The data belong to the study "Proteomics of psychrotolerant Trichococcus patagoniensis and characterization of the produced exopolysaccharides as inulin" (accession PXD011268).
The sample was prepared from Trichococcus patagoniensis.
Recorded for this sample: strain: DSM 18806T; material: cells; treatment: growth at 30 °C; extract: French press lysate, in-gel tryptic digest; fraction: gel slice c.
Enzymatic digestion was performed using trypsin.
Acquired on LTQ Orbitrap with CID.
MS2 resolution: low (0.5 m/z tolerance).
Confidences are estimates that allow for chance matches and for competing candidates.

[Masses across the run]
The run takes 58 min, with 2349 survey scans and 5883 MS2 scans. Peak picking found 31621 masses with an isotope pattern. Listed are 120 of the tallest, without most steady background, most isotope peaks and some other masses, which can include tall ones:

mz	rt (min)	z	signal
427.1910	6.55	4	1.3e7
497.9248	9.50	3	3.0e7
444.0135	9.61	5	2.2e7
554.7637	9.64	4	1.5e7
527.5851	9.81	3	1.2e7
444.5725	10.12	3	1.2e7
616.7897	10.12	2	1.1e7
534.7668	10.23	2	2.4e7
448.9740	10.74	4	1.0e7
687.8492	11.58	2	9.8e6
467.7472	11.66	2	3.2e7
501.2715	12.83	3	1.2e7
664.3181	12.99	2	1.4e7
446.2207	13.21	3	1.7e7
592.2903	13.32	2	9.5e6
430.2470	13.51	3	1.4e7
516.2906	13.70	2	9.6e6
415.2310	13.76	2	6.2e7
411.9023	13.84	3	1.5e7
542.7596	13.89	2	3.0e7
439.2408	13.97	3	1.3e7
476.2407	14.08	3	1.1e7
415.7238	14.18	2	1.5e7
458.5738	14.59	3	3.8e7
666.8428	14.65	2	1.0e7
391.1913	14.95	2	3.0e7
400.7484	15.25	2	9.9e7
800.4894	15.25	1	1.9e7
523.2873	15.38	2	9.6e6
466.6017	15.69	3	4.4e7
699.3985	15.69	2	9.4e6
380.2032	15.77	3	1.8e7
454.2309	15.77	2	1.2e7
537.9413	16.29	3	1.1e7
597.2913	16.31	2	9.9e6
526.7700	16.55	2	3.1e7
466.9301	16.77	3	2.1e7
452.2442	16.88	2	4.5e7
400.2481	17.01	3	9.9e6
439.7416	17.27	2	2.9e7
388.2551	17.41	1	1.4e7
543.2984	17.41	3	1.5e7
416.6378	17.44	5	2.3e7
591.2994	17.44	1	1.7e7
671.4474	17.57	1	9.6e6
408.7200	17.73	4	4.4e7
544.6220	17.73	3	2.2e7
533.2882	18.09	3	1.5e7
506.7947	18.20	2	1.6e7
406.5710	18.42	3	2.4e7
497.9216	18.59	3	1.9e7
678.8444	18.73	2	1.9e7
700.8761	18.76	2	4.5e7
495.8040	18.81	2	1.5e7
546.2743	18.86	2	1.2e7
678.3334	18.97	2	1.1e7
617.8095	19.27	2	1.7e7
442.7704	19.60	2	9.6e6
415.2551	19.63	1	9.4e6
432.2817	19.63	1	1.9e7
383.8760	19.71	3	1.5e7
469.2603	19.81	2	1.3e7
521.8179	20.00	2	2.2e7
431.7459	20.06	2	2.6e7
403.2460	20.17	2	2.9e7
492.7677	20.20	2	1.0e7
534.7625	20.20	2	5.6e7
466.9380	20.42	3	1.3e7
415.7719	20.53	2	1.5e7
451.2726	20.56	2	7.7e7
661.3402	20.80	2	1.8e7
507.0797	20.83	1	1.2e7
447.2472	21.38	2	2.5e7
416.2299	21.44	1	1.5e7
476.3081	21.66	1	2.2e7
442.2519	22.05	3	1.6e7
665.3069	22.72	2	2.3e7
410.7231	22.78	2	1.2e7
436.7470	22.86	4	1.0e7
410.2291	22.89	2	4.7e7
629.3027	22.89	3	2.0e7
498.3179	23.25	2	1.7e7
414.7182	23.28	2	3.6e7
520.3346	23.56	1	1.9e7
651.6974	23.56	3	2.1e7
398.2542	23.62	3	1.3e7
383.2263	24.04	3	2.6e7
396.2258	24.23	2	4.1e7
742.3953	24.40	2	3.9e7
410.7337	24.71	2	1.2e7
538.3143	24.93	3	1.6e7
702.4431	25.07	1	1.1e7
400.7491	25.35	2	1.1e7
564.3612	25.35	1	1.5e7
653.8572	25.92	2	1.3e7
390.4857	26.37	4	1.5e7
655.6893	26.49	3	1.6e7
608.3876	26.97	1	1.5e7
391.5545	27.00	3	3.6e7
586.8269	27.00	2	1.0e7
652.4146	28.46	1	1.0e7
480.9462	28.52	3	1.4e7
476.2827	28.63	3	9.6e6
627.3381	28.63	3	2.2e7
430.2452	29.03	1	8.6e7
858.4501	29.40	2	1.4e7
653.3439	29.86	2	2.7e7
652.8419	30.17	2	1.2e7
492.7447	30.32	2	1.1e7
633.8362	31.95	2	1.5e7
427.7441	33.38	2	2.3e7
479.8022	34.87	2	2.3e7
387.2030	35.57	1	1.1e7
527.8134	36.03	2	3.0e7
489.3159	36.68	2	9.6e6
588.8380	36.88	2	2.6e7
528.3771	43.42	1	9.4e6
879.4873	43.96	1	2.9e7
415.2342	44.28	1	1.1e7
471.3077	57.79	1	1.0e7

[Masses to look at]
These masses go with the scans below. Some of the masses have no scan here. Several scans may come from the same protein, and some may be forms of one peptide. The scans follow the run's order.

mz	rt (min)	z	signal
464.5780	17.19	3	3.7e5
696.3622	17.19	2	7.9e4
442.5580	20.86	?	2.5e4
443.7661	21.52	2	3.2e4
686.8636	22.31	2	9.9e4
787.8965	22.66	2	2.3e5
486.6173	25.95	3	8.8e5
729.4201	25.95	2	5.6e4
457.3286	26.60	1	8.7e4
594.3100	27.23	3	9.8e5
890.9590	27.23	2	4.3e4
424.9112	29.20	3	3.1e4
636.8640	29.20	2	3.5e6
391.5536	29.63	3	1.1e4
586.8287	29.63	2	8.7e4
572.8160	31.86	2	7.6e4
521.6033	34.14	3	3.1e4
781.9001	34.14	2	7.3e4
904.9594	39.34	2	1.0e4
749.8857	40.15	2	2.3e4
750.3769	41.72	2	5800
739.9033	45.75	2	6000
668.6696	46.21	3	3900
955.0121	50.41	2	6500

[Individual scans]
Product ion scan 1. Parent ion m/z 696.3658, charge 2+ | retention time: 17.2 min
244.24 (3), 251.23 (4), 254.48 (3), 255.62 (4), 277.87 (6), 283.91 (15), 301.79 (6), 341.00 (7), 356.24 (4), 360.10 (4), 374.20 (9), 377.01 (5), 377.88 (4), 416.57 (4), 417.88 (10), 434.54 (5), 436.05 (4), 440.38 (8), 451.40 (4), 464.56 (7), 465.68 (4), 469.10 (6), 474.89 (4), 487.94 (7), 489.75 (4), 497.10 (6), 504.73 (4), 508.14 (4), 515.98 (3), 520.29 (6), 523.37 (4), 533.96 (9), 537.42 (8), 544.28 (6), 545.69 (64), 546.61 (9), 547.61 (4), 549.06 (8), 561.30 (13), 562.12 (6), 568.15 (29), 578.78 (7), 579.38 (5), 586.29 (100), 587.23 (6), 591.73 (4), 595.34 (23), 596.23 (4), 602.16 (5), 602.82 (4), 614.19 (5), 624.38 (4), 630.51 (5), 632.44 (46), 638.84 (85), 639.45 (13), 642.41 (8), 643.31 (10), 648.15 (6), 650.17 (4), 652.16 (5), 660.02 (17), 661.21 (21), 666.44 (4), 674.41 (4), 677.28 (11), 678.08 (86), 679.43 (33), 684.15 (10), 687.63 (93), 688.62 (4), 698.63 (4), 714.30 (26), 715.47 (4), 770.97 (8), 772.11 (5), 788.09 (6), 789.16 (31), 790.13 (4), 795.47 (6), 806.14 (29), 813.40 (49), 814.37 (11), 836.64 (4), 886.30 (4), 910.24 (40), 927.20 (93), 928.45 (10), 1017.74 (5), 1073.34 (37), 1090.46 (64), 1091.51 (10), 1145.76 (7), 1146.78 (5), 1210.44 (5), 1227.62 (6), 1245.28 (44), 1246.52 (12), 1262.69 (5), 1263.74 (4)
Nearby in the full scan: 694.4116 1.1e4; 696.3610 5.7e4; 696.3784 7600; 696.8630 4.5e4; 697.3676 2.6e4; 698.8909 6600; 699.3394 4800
Putative peptide: DSVYNVQPDKVK
Conf.: 99%
Other possibilities: none in contention
Protein: N-acetylglucosaminyldiphosphoundecaprenol N-acetyl-beta-D-mannosaminyltransferase (C8U37_10236, A0A2T5IQ26)
Annotation: 283.91 b3-H2O | 374.20 y3 | 545.69 y9²⁺ | 568.15 y5-H2O | 586.29 y5 | 587.23 y5+i | 595.34 y10²⁺ | 638.84 y11²⁺ | 660.02 b6-H2O | 661.21 b6-NH3 | 678.08 b6 | 687.63 p-H2O²⁺ | 714.30 y6 | 715.47 y6+i | 789.16 b7-NH3 | 790.13 b7-NH3+i | 806.14 b7 | 813.40 y7 | 814.37 y7+i | 886.30 b8-NH3 | 927.20 y8 | 1090.46 y9 | 1091.51 y9+i | 1245.28 b11

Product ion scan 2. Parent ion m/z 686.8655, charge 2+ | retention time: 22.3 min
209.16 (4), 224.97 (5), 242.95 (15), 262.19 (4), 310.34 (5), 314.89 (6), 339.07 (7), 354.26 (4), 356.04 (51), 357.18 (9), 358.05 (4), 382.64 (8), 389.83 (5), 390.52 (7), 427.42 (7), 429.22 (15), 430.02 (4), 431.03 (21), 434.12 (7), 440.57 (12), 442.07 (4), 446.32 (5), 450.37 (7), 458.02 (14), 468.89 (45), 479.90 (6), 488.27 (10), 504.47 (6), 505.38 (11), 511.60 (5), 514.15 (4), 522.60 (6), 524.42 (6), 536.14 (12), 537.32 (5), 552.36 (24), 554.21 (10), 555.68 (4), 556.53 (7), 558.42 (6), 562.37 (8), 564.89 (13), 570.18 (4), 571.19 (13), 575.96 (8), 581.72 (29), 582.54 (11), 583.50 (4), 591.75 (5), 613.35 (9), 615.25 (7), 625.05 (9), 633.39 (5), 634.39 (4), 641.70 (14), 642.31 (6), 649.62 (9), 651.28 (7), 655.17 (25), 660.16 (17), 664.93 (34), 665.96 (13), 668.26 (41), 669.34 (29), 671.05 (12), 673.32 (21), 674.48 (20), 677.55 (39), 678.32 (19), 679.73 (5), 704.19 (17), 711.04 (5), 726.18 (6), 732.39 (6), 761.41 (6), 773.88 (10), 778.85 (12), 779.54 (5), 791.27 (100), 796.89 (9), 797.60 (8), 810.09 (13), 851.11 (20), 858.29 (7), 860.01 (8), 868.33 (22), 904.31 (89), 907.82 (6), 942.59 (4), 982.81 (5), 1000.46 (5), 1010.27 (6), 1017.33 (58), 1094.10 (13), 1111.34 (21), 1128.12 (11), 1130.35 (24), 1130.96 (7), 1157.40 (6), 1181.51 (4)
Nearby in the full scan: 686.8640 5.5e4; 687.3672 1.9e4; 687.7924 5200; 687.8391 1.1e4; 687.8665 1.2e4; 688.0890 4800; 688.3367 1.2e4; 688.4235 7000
Putative peptide: NQLLITNADQSR
Conf.: 99%
Other possibilities: none in contention
Protein: LacI family transcriptional regulator (C8U37_11047, A0A2T5IJX3)
Annotation: 224.97 b2-H2O | 242.95 b2 | 262.19 y2 | 339.07 b3-NH3 | 356.04 b3 | 357.18 b3+i | 468.89 b4 | 554.21 a5 | 677.55 p-H2O²⁺ | 791.27 y7 | 868.33 b8 | 904.31 y8 | 1000.46 y9-NH3 | 1017.33 y9 | 1111.34 b10 | 1130.35 y10 | 1181.51 b11-NH3

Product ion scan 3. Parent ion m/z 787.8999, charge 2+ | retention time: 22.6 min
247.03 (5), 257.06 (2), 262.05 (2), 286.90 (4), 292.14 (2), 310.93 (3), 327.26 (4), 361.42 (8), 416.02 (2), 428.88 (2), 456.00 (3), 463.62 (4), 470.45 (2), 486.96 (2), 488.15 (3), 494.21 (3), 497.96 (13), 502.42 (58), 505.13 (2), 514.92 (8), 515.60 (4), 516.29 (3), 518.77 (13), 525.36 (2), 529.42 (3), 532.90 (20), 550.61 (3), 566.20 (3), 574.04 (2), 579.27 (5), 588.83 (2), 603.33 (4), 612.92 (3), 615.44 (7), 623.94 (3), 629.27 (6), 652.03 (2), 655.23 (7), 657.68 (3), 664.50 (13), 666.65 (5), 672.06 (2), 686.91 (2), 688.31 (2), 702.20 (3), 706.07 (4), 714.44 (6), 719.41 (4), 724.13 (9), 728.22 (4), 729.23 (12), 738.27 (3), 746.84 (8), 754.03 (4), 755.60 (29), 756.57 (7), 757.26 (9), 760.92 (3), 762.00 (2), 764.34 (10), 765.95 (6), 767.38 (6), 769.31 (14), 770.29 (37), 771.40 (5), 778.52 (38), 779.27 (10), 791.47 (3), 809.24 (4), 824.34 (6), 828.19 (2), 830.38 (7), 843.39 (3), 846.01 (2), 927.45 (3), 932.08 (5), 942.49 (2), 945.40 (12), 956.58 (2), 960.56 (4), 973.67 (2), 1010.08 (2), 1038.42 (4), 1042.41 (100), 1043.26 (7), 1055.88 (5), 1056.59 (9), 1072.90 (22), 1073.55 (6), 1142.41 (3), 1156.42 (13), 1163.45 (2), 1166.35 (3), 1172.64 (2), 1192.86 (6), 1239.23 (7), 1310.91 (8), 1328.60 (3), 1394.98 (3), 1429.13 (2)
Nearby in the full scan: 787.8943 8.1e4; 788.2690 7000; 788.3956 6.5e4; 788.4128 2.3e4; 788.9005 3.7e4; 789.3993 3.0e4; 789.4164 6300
Putative peptide: FVATNPDTNLPTER
Conf.: 99%
Other possibilities: none in contention
Protein: 4-nitrophenyl phosphatase (C8U37_112111, A0A2T5IJ70)
Annotation: 247.03 b2 | 502.42 y4 | 516.29 b5-NH3 | 532.90 b5 | 615.44 y5 | 728.22 b7-NH3 | 729.23 y6 | 778.52 p-H2O²⁺ | 830.38 y7 | 927.45 y8-H2O | 942.49 b9-H2O | 945.40 y8 | 1042.41 y9 | 1043.26 y9+i | 1056.59 b10-NH3 | 1073.55 b10 | 1156.42 y10 | 1328.60 y12

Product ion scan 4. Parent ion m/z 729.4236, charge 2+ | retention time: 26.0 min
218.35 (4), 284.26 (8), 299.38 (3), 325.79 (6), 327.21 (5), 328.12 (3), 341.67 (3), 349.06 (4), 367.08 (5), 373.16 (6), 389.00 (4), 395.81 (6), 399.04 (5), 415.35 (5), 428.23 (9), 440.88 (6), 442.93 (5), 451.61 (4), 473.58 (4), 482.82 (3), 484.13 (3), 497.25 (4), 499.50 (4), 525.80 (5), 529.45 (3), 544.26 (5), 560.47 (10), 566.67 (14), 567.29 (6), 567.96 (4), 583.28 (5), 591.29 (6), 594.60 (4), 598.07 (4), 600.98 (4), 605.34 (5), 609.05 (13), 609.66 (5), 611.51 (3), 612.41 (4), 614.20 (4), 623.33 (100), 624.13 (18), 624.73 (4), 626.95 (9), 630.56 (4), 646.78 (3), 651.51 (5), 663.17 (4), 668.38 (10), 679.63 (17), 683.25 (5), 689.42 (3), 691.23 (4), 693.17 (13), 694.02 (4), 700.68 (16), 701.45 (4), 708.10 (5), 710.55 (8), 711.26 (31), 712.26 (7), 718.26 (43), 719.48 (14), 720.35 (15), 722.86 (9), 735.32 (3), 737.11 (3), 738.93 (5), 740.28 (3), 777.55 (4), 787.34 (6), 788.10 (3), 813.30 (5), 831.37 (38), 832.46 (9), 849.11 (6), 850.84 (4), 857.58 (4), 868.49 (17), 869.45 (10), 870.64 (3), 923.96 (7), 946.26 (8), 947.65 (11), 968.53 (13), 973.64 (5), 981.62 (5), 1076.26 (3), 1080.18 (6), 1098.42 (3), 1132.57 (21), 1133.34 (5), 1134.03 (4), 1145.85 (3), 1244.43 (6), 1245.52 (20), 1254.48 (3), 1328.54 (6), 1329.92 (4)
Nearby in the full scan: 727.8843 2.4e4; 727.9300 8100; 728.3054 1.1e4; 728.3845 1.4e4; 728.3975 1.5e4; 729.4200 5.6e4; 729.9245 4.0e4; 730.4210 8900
Putative peptide: VILGEDIGTTVRGK
Conf.: 99%
Other possibilities: none in contention
Protein: Uridylate kinase (pyrH, A0A2T5IKA7)
Annotation: 484.13 a5 | 560.47 y5 | 566.67 y11²⁺ | 609.05 b6-H2O | 623.33 y12²⁺ | 626.95 b6 | 679.63 y13²⁺ | 718.26 y7 | 720.35 p-H2O²⁺ | 740.28 b7 | 813.30 y8-H2O | 831.37 y8 | 832.46 y8+i | 1098.42 b11 | 1132.57 y11 | 1245.52 y12 | 1254.48 b12

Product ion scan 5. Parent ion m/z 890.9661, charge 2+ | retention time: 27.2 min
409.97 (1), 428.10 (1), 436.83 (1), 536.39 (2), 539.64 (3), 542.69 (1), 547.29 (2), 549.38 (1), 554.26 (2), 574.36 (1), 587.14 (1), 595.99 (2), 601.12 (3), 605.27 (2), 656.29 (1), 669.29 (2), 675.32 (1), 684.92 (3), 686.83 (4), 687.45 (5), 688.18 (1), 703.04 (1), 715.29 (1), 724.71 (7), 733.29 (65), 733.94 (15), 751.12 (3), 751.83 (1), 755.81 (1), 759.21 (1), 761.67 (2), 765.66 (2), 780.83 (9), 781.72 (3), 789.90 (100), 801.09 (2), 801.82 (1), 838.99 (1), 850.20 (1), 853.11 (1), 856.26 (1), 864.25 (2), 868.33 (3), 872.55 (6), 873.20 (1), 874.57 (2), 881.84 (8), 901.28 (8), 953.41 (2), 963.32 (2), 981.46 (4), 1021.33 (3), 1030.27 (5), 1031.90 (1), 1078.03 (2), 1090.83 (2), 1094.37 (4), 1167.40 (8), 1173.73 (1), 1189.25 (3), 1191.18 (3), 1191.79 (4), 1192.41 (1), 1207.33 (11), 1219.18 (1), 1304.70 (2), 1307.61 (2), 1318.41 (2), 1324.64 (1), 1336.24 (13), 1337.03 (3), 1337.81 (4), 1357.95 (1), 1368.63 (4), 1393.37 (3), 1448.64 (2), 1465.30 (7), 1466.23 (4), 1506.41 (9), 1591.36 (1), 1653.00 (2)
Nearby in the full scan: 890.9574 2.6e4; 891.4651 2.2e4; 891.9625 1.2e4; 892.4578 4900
Putative peptide: SDLPGGSHETLIEGIQK
Conf.: 99%
Other possibilities: none in contention
Protein: Glyoxylase-like metal-dependent hydrolase (Beta-lactamase superfamily II) (C8U37_11750, A0A2T5IF67)
Annotation: 595.99 b7-H2O | 684.92 y13²⁺ | 733.29 y14²⁺ | 751.12 b8 | 780.83 y15-H2O²⁺ | 789.90 y15²⁺ | 881.84 p-H2O²⁺ | 901.28 y8 | 963.32 b10-H2O | 1030.27 y9 | 1094.37 b11 | 1167.40 y10 | 1189.25 b12-H2O | 1207.33 b12 | 1336.24 b13 | 1368.63 y13 | 1393.37 b14 | 1506.41 b15

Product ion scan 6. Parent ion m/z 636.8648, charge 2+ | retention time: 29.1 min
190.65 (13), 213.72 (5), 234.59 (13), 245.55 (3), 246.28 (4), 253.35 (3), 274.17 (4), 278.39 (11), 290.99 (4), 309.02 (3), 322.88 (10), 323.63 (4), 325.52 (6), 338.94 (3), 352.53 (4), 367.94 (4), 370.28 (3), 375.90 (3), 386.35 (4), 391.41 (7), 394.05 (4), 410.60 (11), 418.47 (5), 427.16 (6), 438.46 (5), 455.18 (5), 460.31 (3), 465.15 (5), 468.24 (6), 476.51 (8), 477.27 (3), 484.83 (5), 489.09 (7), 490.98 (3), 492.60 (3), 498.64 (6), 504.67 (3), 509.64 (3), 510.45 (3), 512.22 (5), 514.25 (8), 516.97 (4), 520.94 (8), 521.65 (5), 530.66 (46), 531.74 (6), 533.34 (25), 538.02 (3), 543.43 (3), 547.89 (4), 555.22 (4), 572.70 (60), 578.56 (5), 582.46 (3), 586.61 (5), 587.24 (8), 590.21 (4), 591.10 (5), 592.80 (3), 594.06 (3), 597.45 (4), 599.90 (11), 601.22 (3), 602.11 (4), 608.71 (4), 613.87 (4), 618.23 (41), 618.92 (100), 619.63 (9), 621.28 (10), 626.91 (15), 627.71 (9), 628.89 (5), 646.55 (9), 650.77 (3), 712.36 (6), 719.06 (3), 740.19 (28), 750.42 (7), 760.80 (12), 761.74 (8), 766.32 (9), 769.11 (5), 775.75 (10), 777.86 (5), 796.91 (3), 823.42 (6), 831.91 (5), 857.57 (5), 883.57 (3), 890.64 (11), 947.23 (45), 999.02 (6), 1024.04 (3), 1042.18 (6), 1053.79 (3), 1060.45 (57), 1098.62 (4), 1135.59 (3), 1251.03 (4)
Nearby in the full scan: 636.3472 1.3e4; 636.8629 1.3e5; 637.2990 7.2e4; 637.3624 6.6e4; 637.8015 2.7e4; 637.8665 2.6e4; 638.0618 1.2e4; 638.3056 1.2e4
Against scan 4, the neutral mass is about 185.12 Da lighter. The peaks in common include scan 4's b11. Shifted by that mass, divided by the ion's charge: that scan's y7 to 533.34 (y5 here), y8 to 646.55 (y6 here), y11 to 947.23 (y9 here), y12 to 1060.45 (y10 here), y12²⁺ to 530.66 (y10²⁺ here).
Putative peptide: VILGEDIGTTVR
Conf.: 99%
Other possibilities: none in contention
Protein: Uridylate kinase (pyrH, A0A2T5IKA7)
Annotation: 274.17 y2 | 476.51 y4 | 512.22 b5 | 530.66 y10²⁺ | 533.34 y5 | 587.24 y11²⁺ | 646.55 y6 | 890.64 y8 | 947.23 y9 | 1060.45 y10 | 1098.62 b11

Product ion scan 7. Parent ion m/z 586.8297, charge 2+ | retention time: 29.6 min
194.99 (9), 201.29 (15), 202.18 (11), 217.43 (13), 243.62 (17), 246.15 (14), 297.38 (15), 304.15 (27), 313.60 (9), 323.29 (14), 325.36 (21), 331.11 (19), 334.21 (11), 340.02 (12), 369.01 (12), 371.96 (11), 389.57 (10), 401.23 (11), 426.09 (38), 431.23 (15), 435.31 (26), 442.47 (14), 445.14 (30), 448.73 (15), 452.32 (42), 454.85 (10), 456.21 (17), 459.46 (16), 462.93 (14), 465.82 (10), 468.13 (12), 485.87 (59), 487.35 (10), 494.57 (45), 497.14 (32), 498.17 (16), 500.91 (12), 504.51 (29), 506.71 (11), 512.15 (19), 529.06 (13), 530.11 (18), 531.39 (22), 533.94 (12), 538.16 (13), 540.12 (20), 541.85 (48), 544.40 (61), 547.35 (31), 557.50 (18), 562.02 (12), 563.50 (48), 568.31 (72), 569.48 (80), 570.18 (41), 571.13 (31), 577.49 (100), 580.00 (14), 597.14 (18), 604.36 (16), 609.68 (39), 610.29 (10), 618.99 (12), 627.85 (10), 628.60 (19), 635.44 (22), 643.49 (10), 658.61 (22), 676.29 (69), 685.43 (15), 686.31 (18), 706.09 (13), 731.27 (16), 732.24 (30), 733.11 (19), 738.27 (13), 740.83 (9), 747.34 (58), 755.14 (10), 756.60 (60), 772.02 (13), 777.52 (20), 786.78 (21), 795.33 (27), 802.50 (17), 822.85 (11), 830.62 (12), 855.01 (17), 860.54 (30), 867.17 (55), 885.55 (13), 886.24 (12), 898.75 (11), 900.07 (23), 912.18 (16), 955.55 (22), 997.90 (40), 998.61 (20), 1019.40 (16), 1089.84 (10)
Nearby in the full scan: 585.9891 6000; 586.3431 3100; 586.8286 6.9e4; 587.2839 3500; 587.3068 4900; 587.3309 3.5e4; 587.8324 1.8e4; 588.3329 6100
Putative peptide: LAQLAIQEMR
Conf.: 99%
Other possibilities: none in contention
Protein: NH(3)-dependent NAD(+) synthetase (nadE, A0A2T5IMI2)
Annotation: 426.09 b4 | 435.31 y3 | 497.14 b5 | 563.50 y4 | 577.49 p-H2O²⁺ | 610.29 b6 | 676.29 y5 | 738.27 b7 | 747.34 y6 | 860.54 y7 | 998.61 b9

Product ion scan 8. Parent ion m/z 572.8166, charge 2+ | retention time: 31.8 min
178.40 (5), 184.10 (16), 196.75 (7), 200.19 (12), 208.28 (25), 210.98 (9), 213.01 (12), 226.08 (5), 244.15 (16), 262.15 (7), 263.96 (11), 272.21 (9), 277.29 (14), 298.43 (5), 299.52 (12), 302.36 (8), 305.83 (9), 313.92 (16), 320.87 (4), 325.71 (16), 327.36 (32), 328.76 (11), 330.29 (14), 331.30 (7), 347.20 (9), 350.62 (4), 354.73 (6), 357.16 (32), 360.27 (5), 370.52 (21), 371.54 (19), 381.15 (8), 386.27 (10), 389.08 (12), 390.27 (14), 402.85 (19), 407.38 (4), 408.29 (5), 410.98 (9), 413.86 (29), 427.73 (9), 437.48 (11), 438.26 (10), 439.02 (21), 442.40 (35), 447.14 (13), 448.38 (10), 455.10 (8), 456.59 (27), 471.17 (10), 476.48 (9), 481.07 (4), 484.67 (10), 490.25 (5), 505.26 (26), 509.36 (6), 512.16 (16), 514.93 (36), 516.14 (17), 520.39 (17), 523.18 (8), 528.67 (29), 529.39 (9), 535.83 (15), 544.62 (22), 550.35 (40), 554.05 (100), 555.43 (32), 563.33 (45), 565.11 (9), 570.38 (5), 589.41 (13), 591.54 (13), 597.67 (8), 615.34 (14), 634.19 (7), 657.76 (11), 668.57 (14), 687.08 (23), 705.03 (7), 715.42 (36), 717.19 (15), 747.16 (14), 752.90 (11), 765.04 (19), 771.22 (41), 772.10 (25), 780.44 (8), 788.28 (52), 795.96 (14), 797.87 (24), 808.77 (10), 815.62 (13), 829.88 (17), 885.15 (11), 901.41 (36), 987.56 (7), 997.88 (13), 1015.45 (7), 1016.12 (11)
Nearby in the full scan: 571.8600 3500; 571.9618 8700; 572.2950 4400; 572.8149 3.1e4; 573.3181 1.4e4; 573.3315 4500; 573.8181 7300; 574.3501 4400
Putative peptide: unassigned

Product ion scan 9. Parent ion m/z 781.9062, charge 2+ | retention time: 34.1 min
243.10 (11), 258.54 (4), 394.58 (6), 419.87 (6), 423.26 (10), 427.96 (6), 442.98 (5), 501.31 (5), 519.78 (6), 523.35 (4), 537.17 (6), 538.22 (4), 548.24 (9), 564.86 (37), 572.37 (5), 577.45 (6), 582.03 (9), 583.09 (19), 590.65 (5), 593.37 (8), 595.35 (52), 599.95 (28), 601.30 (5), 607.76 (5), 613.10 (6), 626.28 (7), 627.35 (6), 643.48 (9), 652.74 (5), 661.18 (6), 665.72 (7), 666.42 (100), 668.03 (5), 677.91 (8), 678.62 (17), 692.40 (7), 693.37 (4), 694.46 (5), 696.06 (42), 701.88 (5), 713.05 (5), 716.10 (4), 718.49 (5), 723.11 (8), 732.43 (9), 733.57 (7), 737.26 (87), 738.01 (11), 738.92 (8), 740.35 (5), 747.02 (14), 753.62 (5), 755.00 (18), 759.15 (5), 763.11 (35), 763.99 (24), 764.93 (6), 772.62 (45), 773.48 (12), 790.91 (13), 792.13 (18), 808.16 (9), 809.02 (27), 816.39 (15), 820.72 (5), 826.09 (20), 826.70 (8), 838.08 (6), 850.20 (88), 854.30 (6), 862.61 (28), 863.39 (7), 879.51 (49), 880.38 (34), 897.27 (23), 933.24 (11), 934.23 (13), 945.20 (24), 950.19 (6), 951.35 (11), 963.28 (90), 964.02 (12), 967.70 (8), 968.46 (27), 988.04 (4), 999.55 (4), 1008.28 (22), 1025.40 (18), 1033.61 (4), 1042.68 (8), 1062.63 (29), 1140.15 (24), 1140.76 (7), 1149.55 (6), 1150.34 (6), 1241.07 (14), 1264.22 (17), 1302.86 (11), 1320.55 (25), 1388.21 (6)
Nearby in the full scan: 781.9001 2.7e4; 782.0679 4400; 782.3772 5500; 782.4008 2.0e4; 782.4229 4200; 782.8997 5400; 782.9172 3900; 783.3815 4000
Putative peptide: NQGNSVLLAAGDTFR
Conf.: 99%
Other possibilities: none in contention
Protein: Signal recognition particle receptor FtsY (ftsY, A0A2T5IAD9)
Annotation: 243.10 b2 | 423.26 y3 | 582.03 b6-H2O | 583.09 b6-NH3 | 595.35 y5 | 599.95 b6 | 666.42 y6 | 713.05 b7 | 737.26 y7 | 772.62 p-H2O²⁺ | 808.16 b8-H2O | 826.09 b8 | 850.20 y8 | 897.27 b9 | 951.35 b10-NH3 | 963.28 y9 | 968.46 b10 | 1008.28 b11-NH3 | 1025.40 b11 | 1062.63 y10 | 1149.55 y11 | 1320.55 y13

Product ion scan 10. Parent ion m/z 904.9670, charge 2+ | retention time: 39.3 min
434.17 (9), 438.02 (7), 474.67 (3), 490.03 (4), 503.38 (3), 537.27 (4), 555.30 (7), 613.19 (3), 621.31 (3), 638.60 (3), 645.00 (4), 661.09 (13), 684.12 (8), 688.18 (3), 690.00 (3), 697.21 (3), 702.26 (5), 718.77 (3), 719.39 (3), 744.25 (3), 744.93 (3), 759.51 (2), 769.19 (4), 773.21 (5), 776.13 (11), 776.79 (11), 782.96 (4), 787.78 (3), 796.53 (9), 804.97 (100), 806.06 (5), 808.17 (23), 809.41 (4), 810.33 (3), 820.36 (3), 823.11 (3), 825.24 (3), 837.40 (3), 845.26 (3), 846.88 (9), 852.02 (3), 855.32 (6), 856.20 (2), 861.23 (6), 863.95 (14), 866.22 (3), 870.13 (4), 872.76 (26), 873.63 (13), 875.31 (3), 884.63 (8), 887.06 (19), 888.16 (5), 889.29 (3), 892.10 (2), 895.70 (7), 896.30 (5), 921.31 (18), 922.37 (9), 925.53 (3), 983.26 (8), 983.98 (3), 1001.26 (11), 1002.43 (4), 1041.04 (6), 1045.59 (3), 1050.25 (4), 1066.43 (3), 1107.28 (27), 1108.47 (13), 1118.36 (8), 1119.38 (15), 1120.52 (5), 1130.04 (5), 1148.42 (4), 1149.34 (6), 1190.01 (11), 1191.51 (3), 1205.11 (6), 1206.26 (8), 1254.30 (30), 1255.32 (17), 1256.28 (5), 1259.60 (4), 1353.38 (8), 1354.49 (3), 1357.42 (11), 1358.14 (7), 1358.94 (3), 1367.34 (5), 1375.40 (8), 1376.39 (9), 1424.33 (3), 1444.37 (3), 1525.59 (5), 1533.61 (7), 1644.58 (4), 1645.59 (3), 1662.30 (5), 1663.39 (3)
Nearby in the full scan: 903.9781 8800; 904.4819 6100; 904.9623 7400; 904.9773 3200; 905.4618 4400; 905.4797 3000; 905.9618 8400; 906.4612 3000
Putative peptide: VTGPSLM[+15.9949]GEIFNISAEK
Conf.: 99%
Other possibilities: none in contention
Protein: N-acetylglucosaminyldiphosphoundecaprenol N-acetyl-beta-D-mannosaminyltransferase (C8U37_10236, A0A2T5IQ26)
Annotation: 434.17 y4 | 661.09 y6 | 684.12 b7-H2O | 702.26 b7 | 776.13 y14²⁺ | 804.97 y15²⁺ | 808.17 y7 | 870.13 b9-H2O | 921.31 y8 | 922.37 y8+i | 983.26 b10-H2O | 1001.26 b10 | 1002.43 b10+i | 1050.25 y9 | 1107.28 y10 | 1108.47 y10+i | 1148.42 b11 | 1254.30 y11 | 1255.32 y11+i | 1357.42 b13-H2O | 1375.40 b13 | 1644.58 b16-H2O

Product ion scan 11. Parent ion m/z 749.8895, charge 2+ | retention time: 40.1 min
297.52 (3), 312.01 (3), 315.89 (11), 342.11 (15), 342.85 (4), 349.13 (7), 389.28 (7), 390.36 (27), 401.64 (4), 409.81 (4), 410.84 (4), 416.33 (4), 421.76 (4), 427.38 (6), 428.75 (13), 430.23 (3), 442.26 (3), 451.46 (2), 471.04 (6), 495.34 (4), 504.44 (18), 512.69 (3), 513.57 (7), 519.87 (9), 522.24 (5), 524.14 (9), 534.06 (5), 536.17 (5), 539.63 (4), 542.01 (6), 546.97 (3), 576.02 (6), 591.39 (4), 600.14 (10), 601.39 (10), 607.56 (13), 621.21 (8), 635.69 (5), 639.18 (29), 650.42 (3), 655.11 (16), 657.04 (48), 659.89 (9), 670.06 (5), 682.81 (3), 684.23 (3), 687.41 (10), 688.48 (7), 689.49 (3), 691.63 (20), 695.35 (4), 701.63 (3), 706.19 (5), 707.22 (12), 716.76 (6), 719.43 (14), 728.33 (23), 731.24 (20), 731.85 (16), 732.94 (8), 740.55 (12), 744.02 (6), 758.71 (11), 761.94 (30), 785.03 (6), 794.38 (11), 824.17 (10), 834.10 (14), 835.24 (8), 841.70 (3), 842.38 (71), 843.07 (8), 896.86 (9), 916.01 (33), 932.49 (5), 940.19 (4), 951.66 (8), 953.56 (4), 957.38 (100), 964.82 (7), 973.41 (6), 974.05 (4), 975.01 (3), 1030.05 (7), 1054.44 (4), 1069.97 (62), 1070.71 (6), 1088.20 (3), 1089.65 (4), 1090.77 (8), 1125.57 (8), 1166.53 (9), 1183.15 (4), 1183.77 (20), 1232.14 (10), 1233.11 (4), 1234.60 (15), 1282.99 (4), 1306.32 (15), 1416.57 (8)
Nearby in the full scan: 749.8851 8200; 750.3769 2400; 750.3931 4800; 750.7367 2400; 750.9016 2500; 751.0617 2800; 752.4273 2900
Putative peptide: EWLLDPQLNGSAR
Conf.: 99%
Other possibilities: none in contention
Protein: Glyoxylase-like metal-dependent hydrolase (Beta-lactamase superfamily II) (C8U37_11750, A0A2T5IF67)
Annotation: 315.89 b2 | 390.36 y4 | 504.44 y5 | 524.14 b4-H2O | 639.18 b5-H2O | 657.04 b5 | 728.33 y7-NH3 | 842.38 y8 | 957.38 y9 | 1166.53 b10 | 1183.77 y11

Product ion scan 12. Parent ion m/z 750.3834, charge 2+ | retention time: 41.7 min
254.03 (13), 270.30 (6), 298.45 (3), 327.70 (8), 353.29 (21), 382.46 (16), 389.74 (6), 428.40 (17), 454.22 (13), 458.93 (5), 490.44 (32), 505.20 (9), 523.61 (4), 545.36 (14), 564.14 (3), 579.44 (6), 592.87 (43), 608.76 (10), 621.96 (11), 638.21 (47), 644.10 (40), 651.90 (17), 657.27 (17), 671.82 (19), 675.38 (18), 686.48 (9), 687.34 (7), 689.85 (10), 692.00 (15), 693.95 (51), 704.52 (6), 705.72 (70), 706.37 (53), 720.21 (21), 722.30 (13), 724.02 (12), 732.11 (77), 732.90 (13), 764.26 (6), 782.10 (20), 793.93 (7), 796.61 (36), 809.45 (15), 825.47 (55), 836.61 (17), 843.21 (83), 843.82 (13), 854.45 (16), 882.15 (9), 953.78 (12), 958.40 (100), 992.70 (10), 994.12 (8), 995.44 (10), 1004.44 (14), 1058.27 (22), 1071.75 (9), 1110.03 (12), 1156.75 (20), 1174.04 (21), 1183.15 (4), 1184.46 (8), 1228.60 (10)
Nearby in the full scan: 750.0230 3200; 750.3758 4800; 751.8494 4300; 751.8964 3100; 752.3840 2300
Putative peptide: EWLLDPQLN[+0.9840]GSAR
Conf.: 95%
Other possibilities: none in contention
Protein: Glyoxylase-like metal-dependent hydrolase (Beta-lactamase superfamily II) (C8U37_11750, A0A2T5IF67)
Annotation: 505.20 y5 | 592.87 y11²⁺ | 657.27 b5 | 843.21 y8 | 854.45 a7 | 958.40 y9 | 995.44 b8 | 1184.46 y11

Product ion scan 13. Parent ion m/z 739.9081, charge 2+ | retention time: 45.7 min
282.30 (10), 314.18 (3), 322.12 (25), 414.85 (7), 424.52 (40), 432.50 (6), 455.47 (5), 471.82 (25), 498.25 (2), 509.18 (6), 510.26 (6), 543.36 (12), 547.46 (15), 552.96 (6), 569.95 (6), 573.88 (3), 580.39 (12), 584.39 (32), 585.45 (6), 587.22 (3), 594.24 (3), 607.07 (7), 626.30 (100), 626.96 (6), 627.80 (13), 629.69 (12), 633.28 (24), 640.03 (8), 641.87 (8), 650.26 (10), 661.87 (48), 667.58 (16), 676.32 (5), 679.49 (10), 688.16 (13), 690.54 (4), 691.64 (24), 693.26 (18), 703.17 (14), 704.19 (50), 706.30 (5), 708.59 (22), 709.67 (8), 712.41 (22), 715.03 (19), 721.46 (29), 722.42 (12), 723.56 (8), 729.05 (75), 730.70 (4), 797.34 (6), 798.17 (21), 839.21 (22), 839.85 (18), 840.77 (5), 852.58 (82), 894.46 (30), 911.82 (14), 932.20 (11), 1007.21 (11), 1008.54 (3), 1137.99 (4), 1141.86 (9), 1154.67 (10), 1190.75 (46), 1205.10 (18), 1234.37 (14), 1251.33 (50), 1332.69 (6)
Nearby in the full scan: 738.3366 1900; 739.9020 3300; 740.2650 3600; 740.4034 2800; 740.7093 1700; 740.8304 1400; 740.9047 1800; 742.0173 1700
Putative peptide: NIPFLFVTNNATK
Conf.: 95%
Other possibilities: none in contention
Protein: 4-nitrophenyl phosphatase (C8U37_112111, A0A2T5IJ70)
Annotation: 626.30 y11²⁺ | 730.70 p-H2O²⁺ | 894.46 y8 | 932.20 b8 | 1007.21 y9 | 1154.67 y10 | 1251.33 y11 | 1332.69 b12

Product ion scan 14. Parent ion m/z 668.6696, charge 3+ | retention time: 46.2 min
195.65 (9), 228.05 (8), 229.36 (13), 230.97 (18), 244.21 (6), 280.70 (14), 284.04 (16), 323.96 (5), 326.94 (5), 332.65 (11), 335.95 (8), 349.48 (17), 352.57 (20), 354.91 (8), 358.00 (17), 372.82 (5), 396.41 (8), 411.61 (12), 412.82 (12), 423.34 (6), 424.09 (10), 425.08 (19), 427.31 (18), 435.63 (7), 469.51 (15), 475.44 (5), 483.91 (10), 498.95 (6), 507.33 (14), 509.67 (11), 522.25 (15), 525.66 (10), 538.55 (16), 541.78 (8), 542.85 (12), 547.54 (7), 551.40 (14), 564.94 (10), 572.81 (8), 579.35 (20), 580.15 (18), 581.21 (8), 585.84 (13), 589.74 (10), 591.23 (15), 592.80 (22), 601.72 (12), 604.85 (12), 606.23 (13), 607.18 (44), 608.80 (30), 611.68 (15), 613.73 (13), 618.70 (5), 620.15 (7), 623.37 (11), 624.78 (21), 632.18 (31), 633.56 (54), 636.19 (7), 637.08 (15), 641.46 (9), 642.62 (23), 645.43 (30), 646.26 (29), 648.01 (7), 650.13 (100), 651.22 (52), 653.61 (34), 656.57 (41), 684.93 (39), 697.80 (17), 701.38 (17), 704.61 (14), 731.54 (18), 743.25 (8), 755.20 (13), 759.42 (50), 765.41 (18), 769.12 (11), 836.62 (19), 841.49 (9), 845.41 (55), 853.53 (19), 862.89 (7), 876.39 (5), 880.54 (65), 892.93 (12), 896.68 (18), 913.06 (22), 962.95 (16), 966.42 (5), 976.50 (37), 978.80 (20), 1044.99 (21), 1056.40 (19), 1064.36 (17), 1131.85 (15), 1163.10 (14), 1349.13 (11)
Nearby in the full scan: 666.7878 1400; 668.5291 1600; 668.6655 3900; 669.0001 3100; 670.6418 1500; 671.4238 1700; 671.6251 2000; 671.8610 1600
Putative peptide: M[+15.9949]INDTNPDFVWIGLGAPK
Conf.: 85%
Other possibilities: none in contention
Protein: N-acetylglucosaminyldiphosphoundecaprenol N-acetyl-beta-D-mannosaminyltransferase (C8U37_10236, A0A2T5IQ26)
Annotation: 244.21 y2 | 591.23 b5 | 601.72 y11²⁺ | 650.13 y12²⁺ | 836.62 b15-H2O²⁺ | 841.49 y8 | 845.41 b15²⁺ | 1064.36 b9

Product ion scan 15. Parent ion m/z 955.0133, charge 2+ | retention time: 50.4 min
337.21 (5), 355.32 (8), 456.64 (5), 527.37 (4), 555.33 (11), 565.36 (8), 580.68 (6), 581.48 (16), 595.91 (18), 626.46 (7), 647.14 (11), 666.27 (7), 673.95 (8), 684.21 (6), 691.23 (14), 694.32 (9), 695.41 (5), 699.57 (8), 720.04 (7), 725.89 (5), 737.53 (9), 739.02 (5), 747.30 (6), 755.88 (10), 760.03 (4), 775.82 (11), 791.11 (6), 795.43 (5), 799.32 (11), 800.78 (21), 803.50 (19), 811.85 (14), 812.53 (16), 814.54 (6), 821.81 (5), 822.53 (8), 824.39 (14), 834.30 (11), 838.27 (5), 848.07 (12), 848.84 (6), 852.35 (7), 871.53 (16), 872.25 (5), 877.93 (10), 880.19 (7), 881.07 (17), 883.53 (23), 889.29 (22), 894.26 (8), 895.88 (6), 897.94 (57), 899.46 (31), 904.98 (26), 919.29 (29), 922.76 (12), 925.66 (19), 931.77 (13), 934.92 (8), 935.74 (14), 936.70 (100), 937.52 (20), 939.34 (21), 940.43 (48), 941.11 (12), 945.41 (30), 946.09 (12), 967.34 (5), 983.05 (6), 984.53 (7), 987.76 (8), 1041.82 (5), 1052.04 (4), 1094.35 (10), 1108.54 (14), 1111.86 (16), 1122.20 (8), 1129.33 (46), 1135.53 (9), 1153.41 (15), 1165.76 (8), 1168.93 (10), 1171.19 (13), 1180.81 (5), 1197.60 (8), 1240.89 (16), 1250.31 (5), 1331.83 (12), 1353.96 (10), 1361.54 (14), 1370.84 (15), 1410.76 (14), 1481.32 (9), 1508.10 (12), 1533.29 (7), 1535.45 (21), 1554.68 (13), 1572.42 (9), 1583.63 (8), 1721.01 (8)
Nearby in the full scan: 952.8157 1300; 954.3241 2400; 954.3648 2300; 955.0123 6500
Putative peptide: unidentified

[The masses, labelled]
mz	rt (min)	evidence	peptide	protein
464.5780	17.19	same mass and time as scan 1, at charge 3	DSVYNVQPDKVK	N-acetylglucosaminyldiphosphoundecaprenol N-acetyl-beta-D-mannosaminyltransferase (A0A2T5IQ26)
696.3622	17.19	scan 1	DSVYNVQPDKVK	N-acetylglucosaminyldiphosphoundecaprenol N-acetyl-beta-D-mannosaminyltransferase (A0A2T5IQ26)
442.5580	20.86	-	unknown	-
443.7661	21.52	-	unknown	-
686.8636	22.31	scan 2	NQLLITNADQSR	LacI family transcriptional regulator (A0A2T5IJX3)
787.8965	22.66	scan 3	FVATNPDTNLPTER	4-nitrophenyl phosphatase (A0A2T5IJ70)
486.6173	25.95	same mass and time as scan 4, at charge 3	VILGEDIGTTVRGK	pyrH
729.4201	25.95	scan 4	VILGEDIGTTVRGK	pyrH
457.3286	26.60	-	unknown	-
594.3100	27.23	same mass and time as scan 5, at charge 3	SDLPGGSHETLIEGIQK	Glyoxylase-like metal-dependent hydrolase (Beta-lactamase superfamily II) (A0A2T5IF67)
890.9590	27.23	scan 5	SDLPGGSHETLIEGIQK	Glyoxylase-like metal-dependent hydrolase (Beta-lactamase superfamily II) (A0A2T5IF67)
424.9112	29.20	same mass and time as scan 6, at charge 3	VILGEDIGTTVR	pyrH
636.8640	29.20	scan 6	VILGEDIGTTVR	pyrH
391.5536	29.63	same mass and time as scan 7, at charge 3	LAQLAIQEMR	nadE
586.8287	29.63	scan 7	LAQLAIQEMR	nadE
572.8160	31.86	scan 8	unknown	-
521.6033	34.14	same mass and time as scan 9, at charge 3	NQGNSVLLAAGDTFR	ftsY
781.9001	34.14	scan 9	NQGNSVLLAAGDTFR	ftsY
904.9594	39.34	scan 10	VTGPSLM[+15.9949]GEIFNISAEK	N-acetylglucosaminyldiphosphoundecaprenol N-acetyl-beta-D-mannosaminyltransferase (A0A2T5IQ26)
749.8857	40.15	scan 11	EWLLDPQLNGSAR	Glyoxylase-like metal-dependent hydrolase (Beta-lactamase superfamily II) (A0A2T5IF67)
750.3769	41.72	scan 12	EWLLDPQLN[+0.9840]GSAR	Glyoxylase-like metal-dependent hydrolase (Beta-lactamase superfamily II) (A0A2T5IF67)
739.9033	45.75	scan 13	NIPFLFVTNNATK	4-nitrophenyl phosphatase (A0A2T5IJ70)
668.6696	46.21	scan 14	M[+15.9949]INDTNPDFVWIGLGAPK	N-acetylglucosaminyldiphosphoundecaprenol N-acetyl-beta-D-mannosaminyltransferase (A0A2T5IQ26)
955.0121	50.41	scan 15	unknown	-

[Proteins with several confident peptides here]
- Scans 1, 10 and 14: 3 peptides of N-acetylglucosaminyldiphosphoundecaprenol N-acetyl-beta-D-mannosaminyltransferase (C8U37_10236, A0A2T5IQ26). These scans cover residues 9-20, 120-136 and 188-205 of its 279 residues.
- Scans 3 and 13: 2 peptides of 4-nitrophenyl phosphatase (C8U37_112111, A0A2T5IJ70). These scans cover residues 22-34 and 129-142 of its 241 residues.
- Scans 4 and 6: 2 peptides of Uridylate kinase (pyrH, A0A2T5IKA7). These scans cover residues 227-240 of its 240 residues.
- Scans 5, 11 and 12: 2 peptides of Glyoxylase-like metal-dependent hydrolase (Beta-lactamase superfamily II) (C8U37_11750, A0A2T5IF67). These scans cover residues 84-96 and 163-179 of its 215 residues.